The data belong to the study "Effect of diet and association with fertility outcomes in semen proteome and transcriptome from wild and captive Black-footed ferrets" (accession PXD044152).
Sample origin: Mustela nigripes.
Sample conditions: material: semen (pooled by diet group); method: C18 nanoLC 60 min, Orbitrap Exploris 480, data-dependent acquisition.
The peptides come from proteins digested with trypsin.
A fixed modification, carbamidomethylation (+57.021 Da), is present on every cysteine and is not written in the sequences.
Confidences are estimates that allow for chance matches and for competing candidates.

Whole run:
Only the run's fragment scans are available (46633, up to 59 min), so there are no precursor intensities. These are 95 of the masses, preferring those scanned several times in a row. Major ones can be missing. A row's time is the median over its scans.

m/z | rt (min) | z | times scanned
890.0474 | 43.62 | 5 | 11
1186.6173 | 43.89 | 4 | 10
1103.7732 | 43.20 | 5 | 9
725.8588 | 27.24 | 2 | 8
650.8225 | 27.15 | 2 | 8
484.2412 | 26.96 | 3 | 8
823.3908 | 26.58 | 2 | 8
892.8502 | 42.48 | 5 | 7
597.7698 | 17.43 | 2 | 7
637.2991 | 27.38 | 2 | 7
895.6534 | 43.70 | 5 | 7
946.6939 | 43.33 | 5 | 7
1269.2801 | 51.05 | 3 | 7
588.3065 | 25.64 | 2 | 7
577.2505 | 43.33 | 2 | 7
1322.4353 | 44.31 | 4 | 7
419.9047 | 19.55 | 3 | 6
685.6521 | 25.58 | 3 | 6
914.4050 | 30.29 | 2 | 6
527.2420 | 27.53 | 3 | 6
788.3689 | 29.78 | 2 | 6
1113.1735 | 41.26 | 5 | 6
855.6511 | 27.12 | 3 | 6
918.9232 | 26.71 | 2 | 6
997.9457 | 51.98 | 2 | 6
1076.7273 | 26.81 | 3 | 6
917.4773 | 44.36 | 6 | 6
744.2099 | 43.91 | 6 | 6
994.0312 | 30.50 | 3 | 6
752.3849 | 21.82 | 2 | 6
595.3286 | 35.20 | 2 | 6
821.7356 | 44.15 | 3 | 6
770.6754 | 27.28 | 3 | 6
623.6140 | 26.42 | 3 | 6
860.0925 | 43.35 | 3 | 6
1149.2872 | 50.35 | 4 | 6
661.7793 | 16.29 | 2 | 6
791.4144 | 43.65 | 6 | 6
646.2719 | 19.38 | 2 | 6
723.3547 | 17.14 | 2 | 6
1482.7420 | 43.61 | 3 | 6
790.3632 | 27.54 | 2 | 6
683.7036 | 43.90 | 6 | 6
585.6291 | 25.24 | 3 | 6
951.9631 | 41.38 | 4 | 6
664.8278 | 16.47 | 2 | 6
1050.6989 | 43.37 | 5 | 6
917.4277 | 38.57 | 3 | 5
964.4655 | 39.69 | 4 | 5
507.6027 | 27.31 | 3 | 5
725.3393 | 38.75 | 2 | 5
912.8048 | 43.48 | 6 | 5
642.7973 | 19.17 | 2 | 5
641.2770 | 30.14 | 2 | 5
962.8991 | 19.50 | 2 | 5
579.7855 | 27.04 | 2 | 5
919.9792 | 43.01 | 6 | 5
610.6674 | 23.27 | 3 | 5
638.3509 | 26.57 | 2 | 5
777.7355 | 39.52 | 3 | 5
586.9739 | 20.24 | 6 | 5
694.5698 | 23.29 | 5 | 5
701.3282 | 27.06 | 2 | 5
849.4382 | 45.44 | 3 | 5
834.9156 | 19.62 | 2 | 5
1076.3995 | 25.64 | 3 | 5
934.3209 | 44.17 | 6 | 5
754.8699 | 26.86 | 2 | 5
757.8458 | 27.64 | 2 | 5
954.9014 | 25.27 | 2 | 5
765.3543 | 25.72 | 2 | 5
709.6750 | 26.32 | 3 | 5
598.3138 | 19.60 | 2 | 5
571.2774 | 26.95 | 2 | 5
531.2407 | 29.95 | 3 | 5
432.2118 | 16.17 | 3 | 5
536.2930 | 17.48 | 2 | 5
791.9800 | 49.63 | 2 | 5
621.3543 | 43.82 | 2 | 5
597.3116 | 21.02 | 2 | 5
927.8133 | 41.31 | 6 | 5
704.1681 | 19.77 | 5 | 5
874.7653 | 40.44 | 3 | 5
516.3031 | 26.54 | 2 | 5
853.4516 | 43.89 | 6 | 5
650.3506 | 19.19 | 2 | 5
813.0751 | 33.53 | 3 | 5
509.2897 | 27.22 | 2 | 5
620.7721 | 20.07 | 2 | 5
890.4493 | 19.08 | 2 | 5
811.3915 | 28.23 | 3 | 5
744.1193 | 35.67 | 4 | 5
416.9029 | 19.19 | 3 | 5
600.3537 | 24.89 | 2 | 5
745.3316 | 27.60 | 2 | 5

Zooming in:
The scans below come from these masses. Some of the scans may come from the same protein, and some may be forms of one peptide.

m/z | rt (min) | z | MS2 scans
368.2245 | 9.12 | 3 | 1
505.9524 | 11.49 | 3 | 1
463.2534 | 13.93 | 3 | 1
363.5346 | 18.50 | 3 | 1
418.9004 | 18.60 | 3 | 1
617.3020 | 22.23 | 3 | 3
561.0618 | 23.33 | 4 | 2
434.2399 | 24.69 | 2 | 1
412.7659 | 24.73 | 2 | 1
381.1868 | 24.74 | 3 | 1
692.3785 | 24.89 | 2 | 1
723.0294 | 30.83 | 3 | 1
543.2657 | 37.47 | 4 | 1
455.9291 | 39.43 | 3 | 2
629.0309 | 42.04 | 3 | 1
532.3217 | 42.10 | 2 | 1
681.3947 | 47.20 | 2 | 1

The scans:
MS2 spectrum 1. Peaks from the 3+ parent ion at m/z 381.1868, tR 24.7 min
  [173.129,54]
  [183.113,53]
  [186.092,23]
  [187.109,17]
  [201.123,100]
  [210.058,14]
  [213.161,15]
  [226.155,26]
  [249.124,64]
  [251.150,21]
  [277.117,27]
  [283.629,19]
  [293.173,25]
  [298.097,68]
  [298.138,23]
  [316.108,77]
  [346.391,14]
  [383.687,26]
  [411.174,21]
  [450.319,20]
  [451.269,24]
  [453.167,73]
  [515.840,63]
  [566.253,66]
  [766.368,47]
Labelled peaks: 316.11 y(2) +CH, 453.17 y(3) +H, 566.25 y(4) +L, 283.63 y(4)++, 766.37 y(6) +SI, 383.69 y(6)++, 277.12 b(2) +FE, 298.10 y(2)-H2O, 249.12 a(2), 173.13 internal SI-CO, 183.11 internal SI-H2O, 187.11 internal VS, 201.12 internal SI, 251.15 internal LH, 451.27 internal SILH
Sequences that fit: {"FEVSILHCH": 0.99}
Source protein: Cystatin-F (CST7, M3XPV5, Mustela putorius)

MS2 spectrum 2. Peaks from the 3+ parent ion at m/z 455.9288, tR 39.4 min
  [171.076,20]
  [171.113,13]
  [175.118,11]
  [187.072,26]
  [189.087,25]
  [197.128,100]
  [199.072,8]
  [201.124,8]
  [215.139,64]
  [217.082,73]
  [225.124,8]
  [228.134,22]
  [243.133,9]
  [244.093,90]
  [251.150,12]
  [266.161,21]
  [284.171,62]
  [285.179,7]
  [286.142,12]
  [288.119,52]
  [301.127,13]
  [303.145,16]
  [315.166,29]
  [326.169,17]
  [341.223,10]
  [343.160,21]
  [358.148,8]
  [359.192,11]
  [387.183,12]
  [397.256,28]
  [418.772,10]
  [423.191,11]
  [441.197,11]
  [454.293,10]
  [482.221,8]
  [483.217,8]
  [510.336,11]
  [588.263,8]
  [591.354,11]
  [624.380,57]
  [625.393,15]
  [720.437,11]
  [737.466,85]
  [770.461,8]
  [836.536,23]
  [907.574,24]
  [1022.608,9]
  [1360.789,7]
Labelled peaks: 284.17 y(2) +HK, 397.26 y(3) +L, 510.34 y(4) +I, 624.38 y(5) +N, 737.47 y(6) +L, 836.54 y(7) +V, 418.77 y(7)++, 907.57 y(8) +A, 454.29 y(8)++, 1022.61 y(9) +D, 243.13 b(2) +EI, 266.16 y(2)-H2O, 720.44 y(6)-NH3, 225.12 b(2)-H2O, 326.17 b(3)-H2O, 441.20 b(4)-H2O, 215.14 a(2), 286.14 internal DAV, 288.12 internal TDA
Sequences that fit: {"EITDAVLNILHK": 0.99}
Source protein: Fibrous sheath-interacting protein 2 isoform X1 (FSIP2, A0A8U0TFG9, Mustela putorius)

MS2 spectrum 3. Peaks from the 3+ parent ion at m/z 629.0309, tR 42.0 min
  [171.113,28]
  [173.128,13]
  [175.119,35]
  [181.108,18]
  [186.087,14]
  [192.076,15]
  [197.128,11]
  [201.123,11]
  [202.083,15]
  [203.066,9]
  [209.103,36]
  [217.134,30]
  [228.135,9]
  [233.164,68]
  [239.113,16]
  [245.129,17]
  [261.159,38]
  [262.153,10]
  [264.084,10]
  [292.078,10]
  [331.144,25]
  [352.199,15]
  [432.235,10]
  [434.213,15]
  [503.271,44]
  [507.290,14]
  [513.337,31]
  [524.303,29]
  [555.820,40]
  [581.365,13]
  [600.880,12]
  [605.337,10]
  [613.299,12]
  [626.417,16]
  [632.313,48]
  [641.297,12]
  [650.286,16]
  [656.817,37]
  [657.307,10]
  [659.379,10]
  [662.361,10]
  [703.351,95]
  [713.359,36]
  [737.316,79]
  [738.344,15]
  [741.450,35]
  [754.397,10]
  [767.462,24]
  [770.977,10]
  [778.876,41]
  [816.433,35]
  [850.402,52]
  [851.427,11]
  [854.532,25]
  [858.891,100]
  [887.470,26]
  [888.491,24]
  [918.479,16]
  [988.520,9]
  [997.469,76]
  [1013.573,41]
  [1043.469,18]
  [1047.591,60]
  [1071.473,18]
Labelled peaks: 513.34 y(5), 626.42 y(6) +L, 741.45 y(7) +D, 854.53 y(8) +L, 767.46 y(16)++, 239.11 b(2) +TH, 352.20 b(3) +L, 605.34 b(6) +PGV, 662.36 b(7) +G, 918.48 b(10) +AGQ
Sequences that fit: {"THLPGVGAGQLLDLPLGVK": 0.90}
Source protein: Fibrous sheath-interacting protein 2 isoform X1 (FSIP2, A0A8U0TFG9, Mustela putorius)

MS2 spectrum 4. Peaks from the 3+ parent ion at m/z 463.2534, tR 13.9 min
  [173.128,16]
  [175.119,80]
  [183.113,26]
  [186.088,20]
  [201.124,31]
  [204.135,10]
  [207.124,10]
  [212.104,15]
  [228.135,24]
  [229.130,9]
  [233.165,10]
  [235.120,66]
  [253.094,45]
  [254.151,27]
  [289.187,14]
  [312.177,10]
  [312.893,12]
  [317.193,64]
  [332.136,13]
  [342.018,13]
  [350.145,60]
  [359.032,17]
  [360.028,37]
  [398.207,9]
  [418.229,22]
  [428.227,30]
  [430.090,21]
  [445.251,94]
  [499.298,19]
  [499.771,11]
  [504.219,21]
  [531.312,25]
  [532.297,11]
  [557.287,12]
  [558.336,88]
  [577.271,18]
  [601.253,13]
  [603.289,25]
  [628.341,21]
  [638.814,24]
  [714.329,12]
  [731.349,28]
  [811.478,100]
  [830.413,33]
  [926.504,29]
Labelled peaks: 175.12 y(1) +R, 317.19 y(3) +AA, 445.25 y(4) +Q, 558.34 y(5) +L, 811.48 y(8) +PGV, 926.50 y(9) +D, 228.14 b(2) +IN, 577.27 b(5) +PHD, 731.35 b(7) +PG, 830.41 b(8) +V, 229.13 y(2)-NH3, 428.23 y(4)-NH3, 714.33 b(7)-NH3, 207.12 internal PH-CO, 212.10 internal NP, 235.12 internal PH, 253.09 internal HD, 254.15 internal PGV, 350.15 internal PHD, 504.22 internal PHDPG, 603.29 internal PHDPGV
Sequences that fit: {"INPHDPGVLQAAR": 0.99}
Source protein: Cystatin-F (CST7, M3XPV5, Mustela putorius)

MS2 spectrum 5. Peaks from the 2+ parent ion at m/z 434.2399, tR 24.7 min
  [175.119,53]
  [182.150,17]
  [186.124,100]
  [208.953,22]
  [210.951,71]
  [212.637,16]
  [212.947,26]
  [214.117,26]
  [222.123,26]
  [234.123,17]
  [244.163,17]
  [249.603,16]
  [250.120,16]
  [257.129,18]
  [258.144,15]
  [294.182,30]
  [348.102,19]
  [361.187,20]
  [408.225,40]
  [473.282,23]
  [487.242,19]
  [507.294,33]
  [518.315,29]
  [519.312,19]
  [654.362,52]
Labelled peaks: 294.18 y(2) +FK, 408.23 y(3) +N, 507.29 y(4) +V, 654.36 y(5) +F, 214.12 b(2) +NV, 361.19 b(3) +F, 186.12 a(2)
Sequences that fit: {"NVFVNFK": 0.95}
Source protein: Fibrous sheath-interacting protein 2 isoform X1 (FSIP2, A0A8U0TFG9, Mustela putorius)

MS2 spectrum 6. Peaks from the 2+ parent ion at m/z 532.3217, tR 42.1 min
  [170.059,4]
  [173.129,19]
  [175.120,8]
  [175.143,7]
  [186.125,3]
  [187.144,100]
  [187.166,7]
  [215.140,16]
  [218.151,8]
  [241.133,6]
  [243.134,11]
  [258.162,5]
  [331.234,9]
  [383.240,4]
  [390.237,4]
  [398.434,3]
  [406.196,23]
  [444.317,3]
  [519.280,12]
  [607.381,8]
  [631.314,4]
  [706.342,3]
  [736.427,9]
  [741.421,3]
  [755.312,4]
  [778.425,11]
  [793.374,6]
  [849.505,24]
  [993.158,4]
Labelled peaks: 218.15 y(2) +AK, 331.23 y(3) +L, 444.32 y(4) +I, 607.38 y(5) +Y, 736.43 y(6) +E, 849.51 y(7) +L, 215.14 b(2) +TI, 187.14 a(2), 243.13 internal LE, 390.24 internal YIL, 406.20 internal LEY, 519.28 internal ILEY
Sequences that fit: {"TILEYILAK": 0.99}
Source protein: Fibrous sheath-interacting protein 2 isoform X1 (FSIP2, A0A8U0TFG9, Mustela putorius)

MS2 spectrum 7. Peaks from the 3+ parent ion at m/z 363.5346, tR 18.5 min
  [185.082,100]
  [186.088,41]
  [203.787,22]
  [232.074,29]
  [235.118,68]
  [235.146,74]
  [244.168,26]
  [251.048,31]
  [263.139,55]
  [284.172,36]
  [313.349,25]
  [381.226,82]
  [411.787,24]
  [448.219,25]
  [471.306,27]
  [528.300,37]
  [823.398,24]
Labelled peaks: 284.17 y(2) +HK, 381.23 y(3) +P, 263.14 b(2) +YV, 448.22 b(4) +AN, 235.15 a(2), 186.09 internal AN, 235.12 internal PH
Sequences that fit: {"YVANIFPHK": 0.99}
Source protein: inorganic diphosphatase (PPA2, A0A8U0UQR2, Mustela putorius)

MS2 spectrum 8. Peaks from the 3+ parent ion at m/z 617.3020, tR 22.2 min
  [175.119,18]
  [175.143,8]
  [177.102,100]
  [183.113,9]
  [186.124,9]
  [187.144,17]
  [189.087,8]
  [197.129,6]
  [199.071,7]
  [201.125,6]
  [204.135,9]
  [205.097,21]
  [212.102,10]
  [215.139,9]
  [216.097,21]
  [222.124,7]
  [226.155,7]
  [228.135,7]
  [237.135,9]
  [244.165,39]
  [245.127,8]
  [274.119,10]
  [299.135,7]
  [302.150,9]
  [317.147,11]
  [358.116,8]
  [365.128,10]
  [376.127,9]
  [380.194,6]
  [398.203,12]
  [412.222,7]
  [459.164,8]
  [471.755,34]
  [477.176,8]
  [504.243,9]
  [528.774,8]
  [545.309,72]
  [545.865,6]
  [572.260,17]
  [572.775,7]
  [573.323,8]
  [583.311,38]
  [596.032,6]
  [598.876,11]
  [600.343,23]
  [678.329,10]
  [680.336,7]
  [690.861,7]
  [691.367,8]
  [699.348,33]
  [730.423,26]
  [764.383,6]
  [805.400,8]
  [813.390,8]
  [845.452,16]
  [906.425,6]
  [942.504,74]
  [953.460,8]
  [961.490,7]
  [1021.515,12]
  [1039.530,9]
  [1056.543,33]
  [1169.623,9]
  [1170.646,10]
Labelled peaks: 244.17 y(2) +PK, 545.31 y(5) +PGF, 730.42 y(7) +GK, 845.45 y(8) +D, 942.50 y(9) +P, 471.76 y(9)++, 1056.54 y(10) +N, 528.77 y(10)++, 1169.62 y(11) +L, 205.10 b(2) +GF, 365.13 b(3) +C, 226.16 y(2)-H2O, 1039.53 y(10)-NH3, 690.86 y(13)-H2O++, 691.37 y(13)-NH3++, 177.10 a(2), 186.12 internal GK, 187.14 internal TL-CO, 197.13 internal TL-H2O, 212.10 internal NP, 215.14 internal TL, 216.10 internal SQ, 228.14 internal LN, 245.13 internal FP, 299.14 internal SQT-H2O, 302.15 internal PGF, 317.15 internal SQT, 358.12 internal CSQ-H2O, 376.13 internal CSQ, 398.20 internal PDGK, 477.18 internal CSQT
Sequences that fit: {"GFCSQTLNPDGKPGFPK": 0.99}
Source protein: Cystatin-F (CST7, M3XPV5, Mustela putorius)

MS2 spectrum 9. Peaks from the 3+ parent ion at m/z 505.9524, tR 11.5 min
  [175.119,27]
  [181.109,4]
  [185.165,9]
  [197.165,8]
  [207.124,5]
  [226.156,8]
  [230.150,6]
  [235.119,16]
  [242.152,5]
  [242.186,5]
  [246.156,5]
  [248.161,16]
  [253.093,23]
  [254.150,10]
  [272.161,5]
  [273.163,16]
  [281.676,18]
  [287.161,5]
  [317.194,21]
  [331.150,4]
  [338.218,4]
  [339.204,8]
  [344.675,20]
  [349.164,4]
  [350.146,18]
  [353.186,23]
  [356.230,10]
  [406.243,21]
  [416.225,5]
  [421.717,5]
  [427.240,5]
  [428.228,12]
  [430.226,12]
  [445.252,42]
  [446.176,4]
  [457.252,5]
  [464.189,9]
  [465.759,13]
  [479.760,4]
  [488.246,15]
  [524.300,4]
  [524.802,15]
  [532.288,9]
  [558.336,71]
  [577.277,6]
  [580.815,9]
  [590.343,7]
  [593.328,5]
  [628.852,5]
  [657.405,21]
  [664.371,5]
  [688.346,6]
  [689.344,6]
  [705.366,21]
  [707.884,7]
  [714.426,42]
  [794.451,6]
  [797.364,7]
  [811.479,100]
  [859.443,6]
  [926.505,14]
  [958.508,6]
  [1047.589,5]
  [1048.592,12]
Relative to scan 4, this peptide measures about 128.10 Da heavier. Recurring here: scan 4's y(1), y(3), y(4), y(5), y(8) and y(9). Shifted by that mass: scan 4's b(2) to 356.23 (b(3) here), b(5) to 705.37 (b(6) here), b(7) to 859.44 (b(8) here), b(8) to 958.51 (b(9) here).
Labelled peaks: 175.12 y(1) +R, 246.16 y(2) +A, 317.19 y(3) +A, 445.25 y(4) +Q, 558.34 y(5) +L, 657.41 y(6) +V, 714.43 y(7) +G, 811.48 y(8) +P, 406.24 y(8)++, 926.51 y(9) +D, 532.29 y(10)++ +H, 580.82 y(11)++ +P, 242.19 b(2) +KI, 356.23 b(3) +N, 590.34 b(5) +PH, 705.37 b(6) +D, 353.19 b(6)++, 859.44 b(8) +PG, 430.23 b(8)++, 958.51 b(9) +V, 479.76 b(9)++, 427.24 y(4)-H2O, 428.23 y(4)-NH3, 794.45 y(8)-NH3, 338.22 b(3)-H2O, 339.20 b(3)-NH3, 287.16 b(5)-NH3++, 688.35 b(6)-NH3, 344.68 b(6)-NH3++, 421.72 b(8)-NH3++, 207.12 internal PH-CO, 235.12 internal PH, 242.15 internal LQ, 253.09 internal HD, 254.15 internal PGV, 349.16 internal NPH, 350.15 internal PHD, 464.19 internal NPHD
Sequences that fit: {"KINPHDPGVLQAAR": 0.99}
Source protein: Cystatin-F (CST7, M3XPV5, Mustela putorius)

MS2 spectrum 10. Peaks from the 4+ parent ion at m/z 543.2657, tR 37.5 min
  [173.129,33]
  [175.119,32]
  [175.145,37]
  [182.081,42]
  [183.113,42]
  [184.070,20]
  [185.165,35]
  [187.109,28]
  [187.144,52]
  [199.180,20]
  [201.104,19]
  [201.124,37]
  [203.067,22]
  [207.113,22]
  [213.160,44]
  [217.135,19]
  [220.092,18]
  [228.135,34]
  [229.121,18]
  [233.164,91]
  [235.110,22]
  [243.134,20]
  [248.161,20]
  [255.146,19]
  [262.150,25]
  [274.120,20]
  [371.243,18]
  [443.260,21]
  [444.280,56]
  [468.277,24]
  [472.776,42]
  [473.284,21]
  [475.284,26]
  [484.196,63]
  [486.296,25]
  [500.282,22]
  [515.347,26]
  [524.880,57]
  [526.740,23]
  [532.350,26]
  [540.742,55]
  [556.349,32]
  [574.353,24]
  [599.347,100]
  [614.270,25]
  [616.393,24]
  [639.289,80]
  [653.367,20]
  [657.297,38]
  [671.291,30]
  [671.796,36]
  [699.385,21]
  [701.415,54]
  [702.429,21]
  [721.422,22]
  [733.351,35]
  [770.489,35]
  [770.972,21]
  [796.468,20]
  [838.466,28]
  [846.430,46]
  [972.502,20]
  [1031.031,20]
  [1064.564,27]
Labelled peaks: 175.12 y(1) +R, 371.24 y(3) +VP, 500.28 y(4) +E, 599.35 y(5) +V, 484.20 b(8)++, 540.74 b(9)++ +L, 614.27 b(10)++ +F, 671.29 b(11)++ +N, 255.15 y(2)-NH3, 671.80 b(11)++ M+1
Sequences that fit: {"ARN(+0.98)DEHENLFNMVVEVPR": 0.45, "ARNDEHEN(+0.98)LFNMVVEVPR": 0.40, "other": 0.15}
Source protein: inorganic diphosphatase (PPA2, A0A8U0UQR2, Mustela putorius)

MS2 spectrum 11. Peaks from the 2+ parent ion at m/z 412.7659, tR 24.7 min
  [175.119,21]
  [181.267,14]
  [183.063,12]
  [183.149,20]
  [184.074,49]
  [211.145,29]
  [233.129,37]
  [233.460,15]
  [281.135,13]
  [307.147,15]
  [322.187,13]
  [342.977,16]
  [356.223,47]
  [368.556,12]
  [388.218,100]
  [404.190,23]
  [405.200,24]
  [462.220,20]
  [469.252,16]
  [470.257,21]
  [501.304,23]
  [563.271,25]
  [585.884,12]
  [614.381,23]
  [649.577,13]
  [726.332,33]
Labelled peaks: 388.22 y(4), 501.30 y(5) +I, 614.38 y(6) +L, 356.22 y(7)++ +P, 211.15 b(2) +LP, 183.15 a(2)
Sequences that fit: {"LPLIPGSK": 0.85, "other": 0.15}
Source protein: Fibrous sheath-interacting protein 2 isoform X1 (FSIP2, A0A8U0TFG9, Mustela putorius)

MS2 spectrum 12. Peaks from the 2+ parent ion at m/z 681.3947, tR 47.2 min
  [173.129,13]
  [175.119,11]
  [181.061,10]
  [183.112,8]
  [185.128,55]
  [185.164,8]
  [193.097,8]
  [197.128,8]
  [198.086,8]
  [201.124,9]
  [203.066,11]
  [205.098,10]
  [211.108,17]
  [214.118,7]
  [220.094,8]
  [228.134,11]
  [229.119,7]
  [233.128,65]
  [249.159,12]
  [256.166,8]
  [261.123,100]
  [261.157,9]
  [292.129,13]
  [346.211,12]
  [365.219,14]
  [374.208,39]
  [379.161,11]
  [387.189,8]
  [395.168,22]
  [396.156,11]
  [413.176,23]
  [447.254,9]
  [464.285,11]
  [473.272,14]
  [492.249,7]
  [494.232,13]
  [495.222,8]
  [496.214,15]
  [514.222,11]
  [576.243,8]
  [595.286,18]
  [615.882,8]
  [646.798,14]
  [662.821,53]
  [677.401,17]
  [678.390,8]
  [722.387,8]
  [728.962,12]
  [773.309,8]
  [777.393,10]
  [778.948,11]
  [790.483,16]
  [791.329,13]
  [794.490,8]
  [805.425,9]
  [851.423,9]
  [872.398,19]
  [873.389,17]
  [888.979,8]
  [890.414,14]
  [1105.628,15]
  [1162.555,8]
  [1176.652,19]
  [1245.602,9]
Labelled peaks: 365.22 y(3) +FAK, 464.29 y(4) +V, 677.40 y(6) +NV, 790.48 y(7) +L, 1105.63 y(10) +SDI, 1176.65 y(11) +A, 185.13 b(2) +AL, 256.17 b(3) +A, 201.12 y(2)-NH3, 447.25 y(4)-NH3
Sequences that fit: {"ALASDILNVVFAK at M+1": 0.99}
Source protein: Fibrous sheath-interacting protein 2 isoform X1 (FSIP2, A0A8U0TFG9, Mustela putorius)

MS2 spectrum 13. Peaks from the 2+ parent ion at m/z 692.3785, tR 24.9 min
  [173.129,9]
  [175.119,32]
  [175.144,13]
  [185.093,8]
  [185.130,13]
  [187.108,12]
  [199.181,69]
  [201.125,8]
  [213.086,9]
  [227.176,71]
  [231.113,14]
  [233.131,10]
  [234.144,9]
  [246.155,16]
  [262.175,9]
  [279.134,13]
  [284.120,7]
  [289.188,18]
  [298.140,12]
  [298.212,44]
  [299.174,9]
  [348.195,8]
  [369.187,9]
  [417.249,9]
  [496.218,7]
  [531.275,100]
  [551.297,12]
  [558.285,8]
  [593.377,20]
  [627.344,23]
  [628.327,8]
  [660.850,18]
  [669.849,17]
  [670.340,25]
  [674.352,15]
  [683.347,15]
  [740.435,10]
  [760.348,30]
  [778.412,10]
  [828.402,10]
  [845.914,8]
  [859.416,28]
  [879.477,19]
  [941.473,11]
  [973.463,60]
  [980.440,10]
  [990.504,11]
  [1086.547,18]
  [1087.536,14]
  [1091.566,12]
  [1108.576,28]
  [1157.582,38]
Labelled peaks: 234.14 y(2) +SK, 531.28 y(5) +PEA, 760.35 y(7) +ND, 859.42 y(8) +V, 973.46 y(9) +N, 1086.55 y(10) +I, 1157.58 y(11) +A, 227.18 b(2) +II, 298.21 b(3) +A, 199.18 a(2), 185.09 internal DP-CO, 185.13 internal IA, 213.09 internal DP, 298.14 internal PEA, 299.17 internal AIN
Sequences that fit: {"IIAINVNDPEASK": 0.99}
Source protein: inorganic diphosphatase (PPA2, A0A8U0UQR2, Mustela putorius)

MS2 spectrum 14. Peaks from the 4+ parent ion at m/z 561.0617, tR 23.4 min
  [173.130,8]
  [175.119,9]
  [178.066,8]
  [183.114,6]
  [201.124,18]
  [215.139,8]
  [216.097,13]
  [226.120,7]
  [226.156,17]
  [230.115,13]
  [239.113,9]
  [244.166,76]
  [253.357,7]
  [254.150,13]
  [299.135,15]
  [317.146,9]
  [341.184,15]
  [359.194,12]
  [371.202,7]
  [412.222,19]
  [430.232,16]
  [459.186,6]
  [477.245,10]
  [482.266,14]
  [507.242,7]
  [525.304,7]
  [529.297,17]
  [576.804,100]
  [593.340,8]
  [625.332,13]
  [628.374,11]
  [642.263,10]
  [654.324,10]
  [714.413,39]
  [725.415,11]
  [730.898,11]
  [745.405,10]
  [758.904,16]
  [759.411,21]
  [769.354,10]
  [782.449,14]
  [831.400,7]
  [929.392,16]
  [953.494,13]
Labelled peaks: 244.17 y(2) +PK, 359.19 y(3) +D, 529.30 y(5) +AV, 628.37 y(6) +V, 725.42 y(7) +P, 782.45 y(8) +G, 216.10 b(2) +SQ, 576.80 b(10)++, 625.33 b(11)++ +P, 758.90 b(14)++ +PLG, 226.16 y(2)-H2O, 341.18 y(3)-H2O, 593.34 y(12)-NH3++, 254.15 internal GPV, 759.41 b(14)++ M+1
Sequences that fit: {"SQSKEPERPLPPLGPVAVDPK": 0.90}
Source protein: UPF0235 protein C15orf40 homolog isoform X1 (CUNH15orf40, A0A8U0RHC1, Mustela putorius)

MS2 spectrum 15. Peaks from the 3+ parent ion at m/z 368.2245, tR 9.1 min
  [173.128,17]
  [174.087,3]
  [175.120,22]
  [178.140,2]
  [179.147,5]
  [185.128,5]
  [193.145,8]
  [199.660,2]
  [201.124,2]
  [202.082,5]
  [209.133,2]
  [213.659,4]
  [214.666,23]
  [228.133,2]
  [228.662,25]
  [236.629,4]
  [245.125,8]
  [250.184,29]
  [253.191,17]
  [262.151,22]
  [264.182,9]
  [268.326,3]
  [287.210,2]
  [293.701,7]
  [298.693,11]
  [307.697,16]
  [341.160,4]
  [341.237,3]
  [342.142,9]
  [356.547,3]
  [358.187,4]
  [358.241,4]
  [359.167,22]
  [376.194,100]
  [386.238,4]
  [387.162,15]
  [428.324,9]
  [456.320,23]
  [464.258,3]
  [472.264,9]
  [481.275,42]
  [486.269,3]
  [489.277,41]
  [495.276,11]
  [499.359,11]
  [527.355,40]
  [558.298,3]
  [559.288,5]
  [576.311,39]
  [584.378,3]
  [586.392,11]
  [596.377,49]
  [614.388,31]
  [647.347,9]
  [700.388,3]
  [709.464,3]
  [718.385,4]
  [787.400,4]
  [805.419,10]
Labelled peaks: 175.12 y(1) +R, 262.15 y(2) +S, 647.35 y(5) +QKE, 178.14 b(3)++ +LKI, 456.32 b(4) +T, 228.66 b(4)++, 584.38 b(5) +Q, 245.13 y(2)-NH3, 428.32 a(4)
Sequences that fit: {"LKITQKESR": 0.30, "other": 0.70}
Source protein: SUZ RNA-binding domain-containing (SZRD1, A0A8U0UM10, Mustela putorius), if the peptide is right

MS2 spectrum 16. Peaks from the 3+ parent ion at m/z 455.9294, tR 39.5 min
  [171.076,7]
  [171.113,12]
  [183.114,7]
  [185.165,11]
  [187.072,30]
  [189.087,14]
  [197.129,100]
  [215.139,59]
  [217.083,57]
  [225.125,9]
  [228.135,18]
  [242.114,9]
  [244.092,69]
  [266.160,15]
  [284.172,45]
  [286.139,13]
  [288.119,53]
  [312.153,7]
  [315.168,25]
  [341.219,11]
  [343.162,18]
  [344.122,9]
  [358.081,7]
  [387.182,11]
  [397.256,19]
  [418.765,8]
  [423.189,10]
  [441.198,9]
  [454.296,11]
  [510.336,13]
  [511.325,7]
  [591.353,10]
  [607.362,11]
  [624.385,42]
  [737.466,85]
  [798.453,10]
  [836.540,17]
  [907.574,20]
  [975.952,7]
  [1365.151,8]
Same precursor as scan 2 and at about the same time. The peaks in common include scan 2's y(3), y(4), y(5), y(6), y(7), y(7)++, y(8) and y(8)++.
Labelled peaks: 284.17 y(2) +HK, 397.26 y(3) +L, 510.34 y(4) +I, 624.39 y(5) +N, 737.47 y(6) +L, 836.54 y(7) +V, 418.77 y(7)++, 907.57 y(8) +A, 454.30 y(8)++, 266.16 y(2)-H2O, 607.36 y(5)-NH3, 225.13 b(2)-H2O, 441.20 b(4)-H2O, 215.14 a(2), 286.14 internal DAV, 288.12 internal TDA, 341.22 internal LNI
Sequences that fit: {"EITDAVLNILHK": 0.99}
Source protein: Fibrous sheath-interacting protein 2 isoform X1 (FSIP2, A0A8U0TFG9, Mustela putorius)

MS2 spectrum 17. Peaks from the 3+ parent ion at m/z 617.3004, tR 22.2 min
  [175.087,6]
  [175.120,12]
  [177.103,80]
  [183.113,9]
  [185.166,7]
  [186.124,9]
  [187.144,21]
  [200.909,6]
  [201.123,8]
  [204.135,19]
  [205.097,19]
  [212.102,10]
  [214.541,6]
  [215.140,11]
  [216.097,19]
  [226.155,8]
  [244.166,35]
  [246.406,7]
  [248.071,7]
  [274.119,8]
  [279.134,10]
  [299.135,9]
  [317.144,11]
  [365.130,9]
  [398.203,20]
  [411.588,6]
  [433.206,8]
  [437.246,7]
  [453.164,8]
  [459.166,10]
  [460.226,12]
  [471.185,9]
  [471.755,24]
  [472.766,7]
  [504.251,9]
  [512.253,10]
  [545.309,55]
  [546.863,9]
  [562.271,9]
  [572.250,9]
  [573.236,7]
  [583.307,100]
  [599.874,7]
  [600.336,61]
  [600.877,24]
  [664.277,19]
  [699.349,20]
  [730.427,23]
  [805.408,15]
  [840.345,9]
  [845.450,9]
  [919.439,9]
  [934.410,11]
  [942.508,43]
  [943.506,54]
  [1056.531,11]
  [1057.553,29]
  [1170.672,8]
Same precursor as scan 8 and at about the same time. The peaks in common include scan 8's b(2), b(3), y(2), y(5), y(7), y(8), y(9) and y(9)++.
Labelled peaks: 244.17 y(2) +PK, 545.31 y(5) +PGF, 730.43 y(7) +GK, 845.45 y(8) +D, 942.51 y(9) +P, 471.76 y(9)++, 205.10 b(2) +GF, 365.13 b(3) +C, 226.16 y(2)-H2O, 177.10 a(2), 299.14 internal SQT-H2O, 317.14 internal SQT, 398.20 internal PDGK
Sequences that fit: {"GFCSQTLNPDGKPGFPK": 0.99}
Source protein: Cystatin-F (CST7, M3XPV5, Mustela putorius)

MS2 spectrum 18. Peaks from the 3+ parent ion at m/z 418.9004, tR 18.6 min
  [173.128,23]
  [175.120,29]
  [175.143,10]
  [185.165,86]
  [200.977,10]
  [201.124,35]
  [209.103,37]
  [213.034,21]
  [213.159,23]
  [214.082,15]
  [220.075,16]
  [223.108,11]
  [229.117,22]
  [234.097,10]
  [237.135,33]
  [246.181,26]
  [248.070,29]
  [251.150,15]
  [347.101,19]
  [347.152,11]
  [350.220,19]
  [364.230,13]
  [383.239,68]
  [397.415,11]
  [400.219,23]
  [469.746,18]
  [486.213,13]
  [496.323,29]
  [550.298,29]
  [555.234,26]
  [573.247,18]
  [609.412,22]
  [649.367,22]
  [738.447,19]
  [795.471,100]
Labelled peaks: 246.18 y(2) +VK, 383.24 y(3) +H, 496.32 y(4) +I, 609.41 y(5) +I, 738.45 y(6) +E, 795.47 y(7) +G, 213.16 b(2) +VL, 185.17 a(2), 173.13 internal LS-CO, 201.12 internal LS, 220.08 internal SC-CO, 237.14 internal HV, 248.07 internal SC, 251.15 internal IH, 347.10 internal CGE, 350.22 internal IHV
Sequences that fit: {"VLSCGEIIHVK": 0.99}
Source protein: inorganic diphosphatase (PPA2, A0A8U0UQR2, Mustela putorius)

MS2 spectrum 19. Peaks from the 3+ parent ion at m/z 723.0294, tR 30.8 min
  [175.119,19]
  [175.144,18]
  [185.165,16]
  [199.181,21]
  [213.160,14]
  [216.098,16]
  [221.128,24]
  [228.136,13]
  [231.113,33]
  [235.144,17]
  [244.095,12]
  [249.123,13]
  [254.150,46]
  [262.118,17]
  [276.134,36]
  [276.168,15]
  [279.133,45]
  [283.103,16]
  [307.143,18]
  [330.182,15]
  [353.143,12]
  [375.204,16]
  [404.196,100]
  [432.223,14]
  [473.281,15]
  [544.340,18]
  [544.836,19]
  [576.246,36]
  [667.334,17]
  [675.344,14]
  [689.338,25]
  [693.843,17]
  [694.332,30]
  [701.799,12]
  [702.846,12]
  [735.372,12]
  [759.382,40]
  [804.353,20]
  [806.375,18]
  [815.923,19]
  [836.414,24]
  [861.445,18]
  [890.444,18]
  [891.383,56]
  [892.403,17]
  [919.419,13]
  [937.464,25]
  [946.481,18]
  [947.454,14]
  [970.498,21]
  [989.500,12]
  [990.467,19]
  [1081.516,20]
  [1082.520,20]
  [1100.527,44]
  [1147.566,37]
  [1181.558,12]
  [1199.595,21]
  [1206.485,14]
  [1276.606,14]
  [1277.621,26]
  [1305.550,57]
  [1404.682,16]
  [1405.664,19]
Labelled peaks: 175.12 y(1) +R, 432.22 y(3) +QE, 675.34 y(5) +KD, 861.45 y(7) +SV, 989.50 y(8) +Q, 1147.57 y(10) +GT, 1276.61 y(11) +E, 1404.68 y(12) +Q, 702.85 y(12)++, 759.38 y(13)++ +L, 815.92 y(14)++ +L, 946.48 y(16)++ +NF, 276.13 b(2) +FQ, 693.84 y(12)-H2O++, 694.33 y(12)-NH3++, 937.46 y(16)-H2O++, 375.20 internal NFL
Sequences that fit: {"FQNFLLQEGTQSVKDQER": 0.99}
Source protein: Fibrous sheath-interacting protein 2 isoform X1 (FSIP2, A0A8U0TFG9, Mustela putorius)

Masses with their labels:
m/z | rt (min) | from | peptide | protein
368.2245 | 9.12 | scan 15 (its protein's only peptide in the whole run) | LKITQKESR (only a guess) | SZRD1, if the peptide is right (rests on one peptide)
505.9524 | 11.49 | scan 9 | KINPHDPGVLQAAR | CST7
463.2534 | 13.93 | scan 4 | INPHDPGVLQAAR | CST7
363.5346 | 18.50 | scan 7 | YVANIFPHK | PPA2
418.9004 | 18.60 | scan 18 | VLSCGEIIHVK | PPA2
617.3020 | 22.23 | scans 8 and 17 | GFCSQTLNPDGKPGFPK | CST7
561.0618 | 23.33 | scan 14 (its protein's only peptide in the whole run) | SQSKEPERPLPPLGPVAVDPK | CUNH15orf40 (rests on one peptide)
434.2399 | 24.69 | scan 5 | NVFVNFK | FSIP2
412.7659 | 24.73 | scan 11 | LPLIPGSK | FSIP2
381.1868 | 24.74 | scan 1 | FEVSILHCH | CST7
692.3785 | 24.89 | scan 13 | IIAINVNDPEASK | PPA2
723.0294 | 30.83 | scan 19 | FQNFLLQEGTQSVKDQER | FSIP2
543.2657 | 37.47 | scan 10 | ARN(+0.98)DEHENLFNMVVEVPR (site uncertain) | PPA2
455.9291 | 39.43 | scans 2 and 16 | EITDAVLNILHK | FSIP2
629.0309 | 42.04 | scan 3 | THLPGVGAGQLLDLPLGVK | FSIP2
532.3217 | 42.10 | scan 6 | TILEYILAK | FSIP2
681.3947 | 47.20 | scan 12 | ALASDILNVVFAK at M+1 | FSIP2

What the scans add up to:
- Scans 1, 4, 8, 9 and 17: 4 peptides of Cystatin-F (CST7, M3XPV5, Mustela putorius). These scans cover residues 24-54 and 137-145 of its 145 residues.
- Scans 2, 3, 5, 6, 11, 12, 16 and 19: 7 peptides of Fibrous sheath-interacting protein 2 isoform X1 (FSIP2, A0A8U0TFG9, Mustela putorius). These scans cover residues 38-64, 184-201, 692-698, 1172-1183, 1490-1498 and 1584-1596 of its 6944 residues.
- Scans 7, 10, 13 and 18: 4 peptides of inorganic diphosphatase (PPA2, A0A8U0UQR2, Mustela putorius). These scans cover residues 91-108, 136-144, 185-195 and 212-224 of its 342 residues.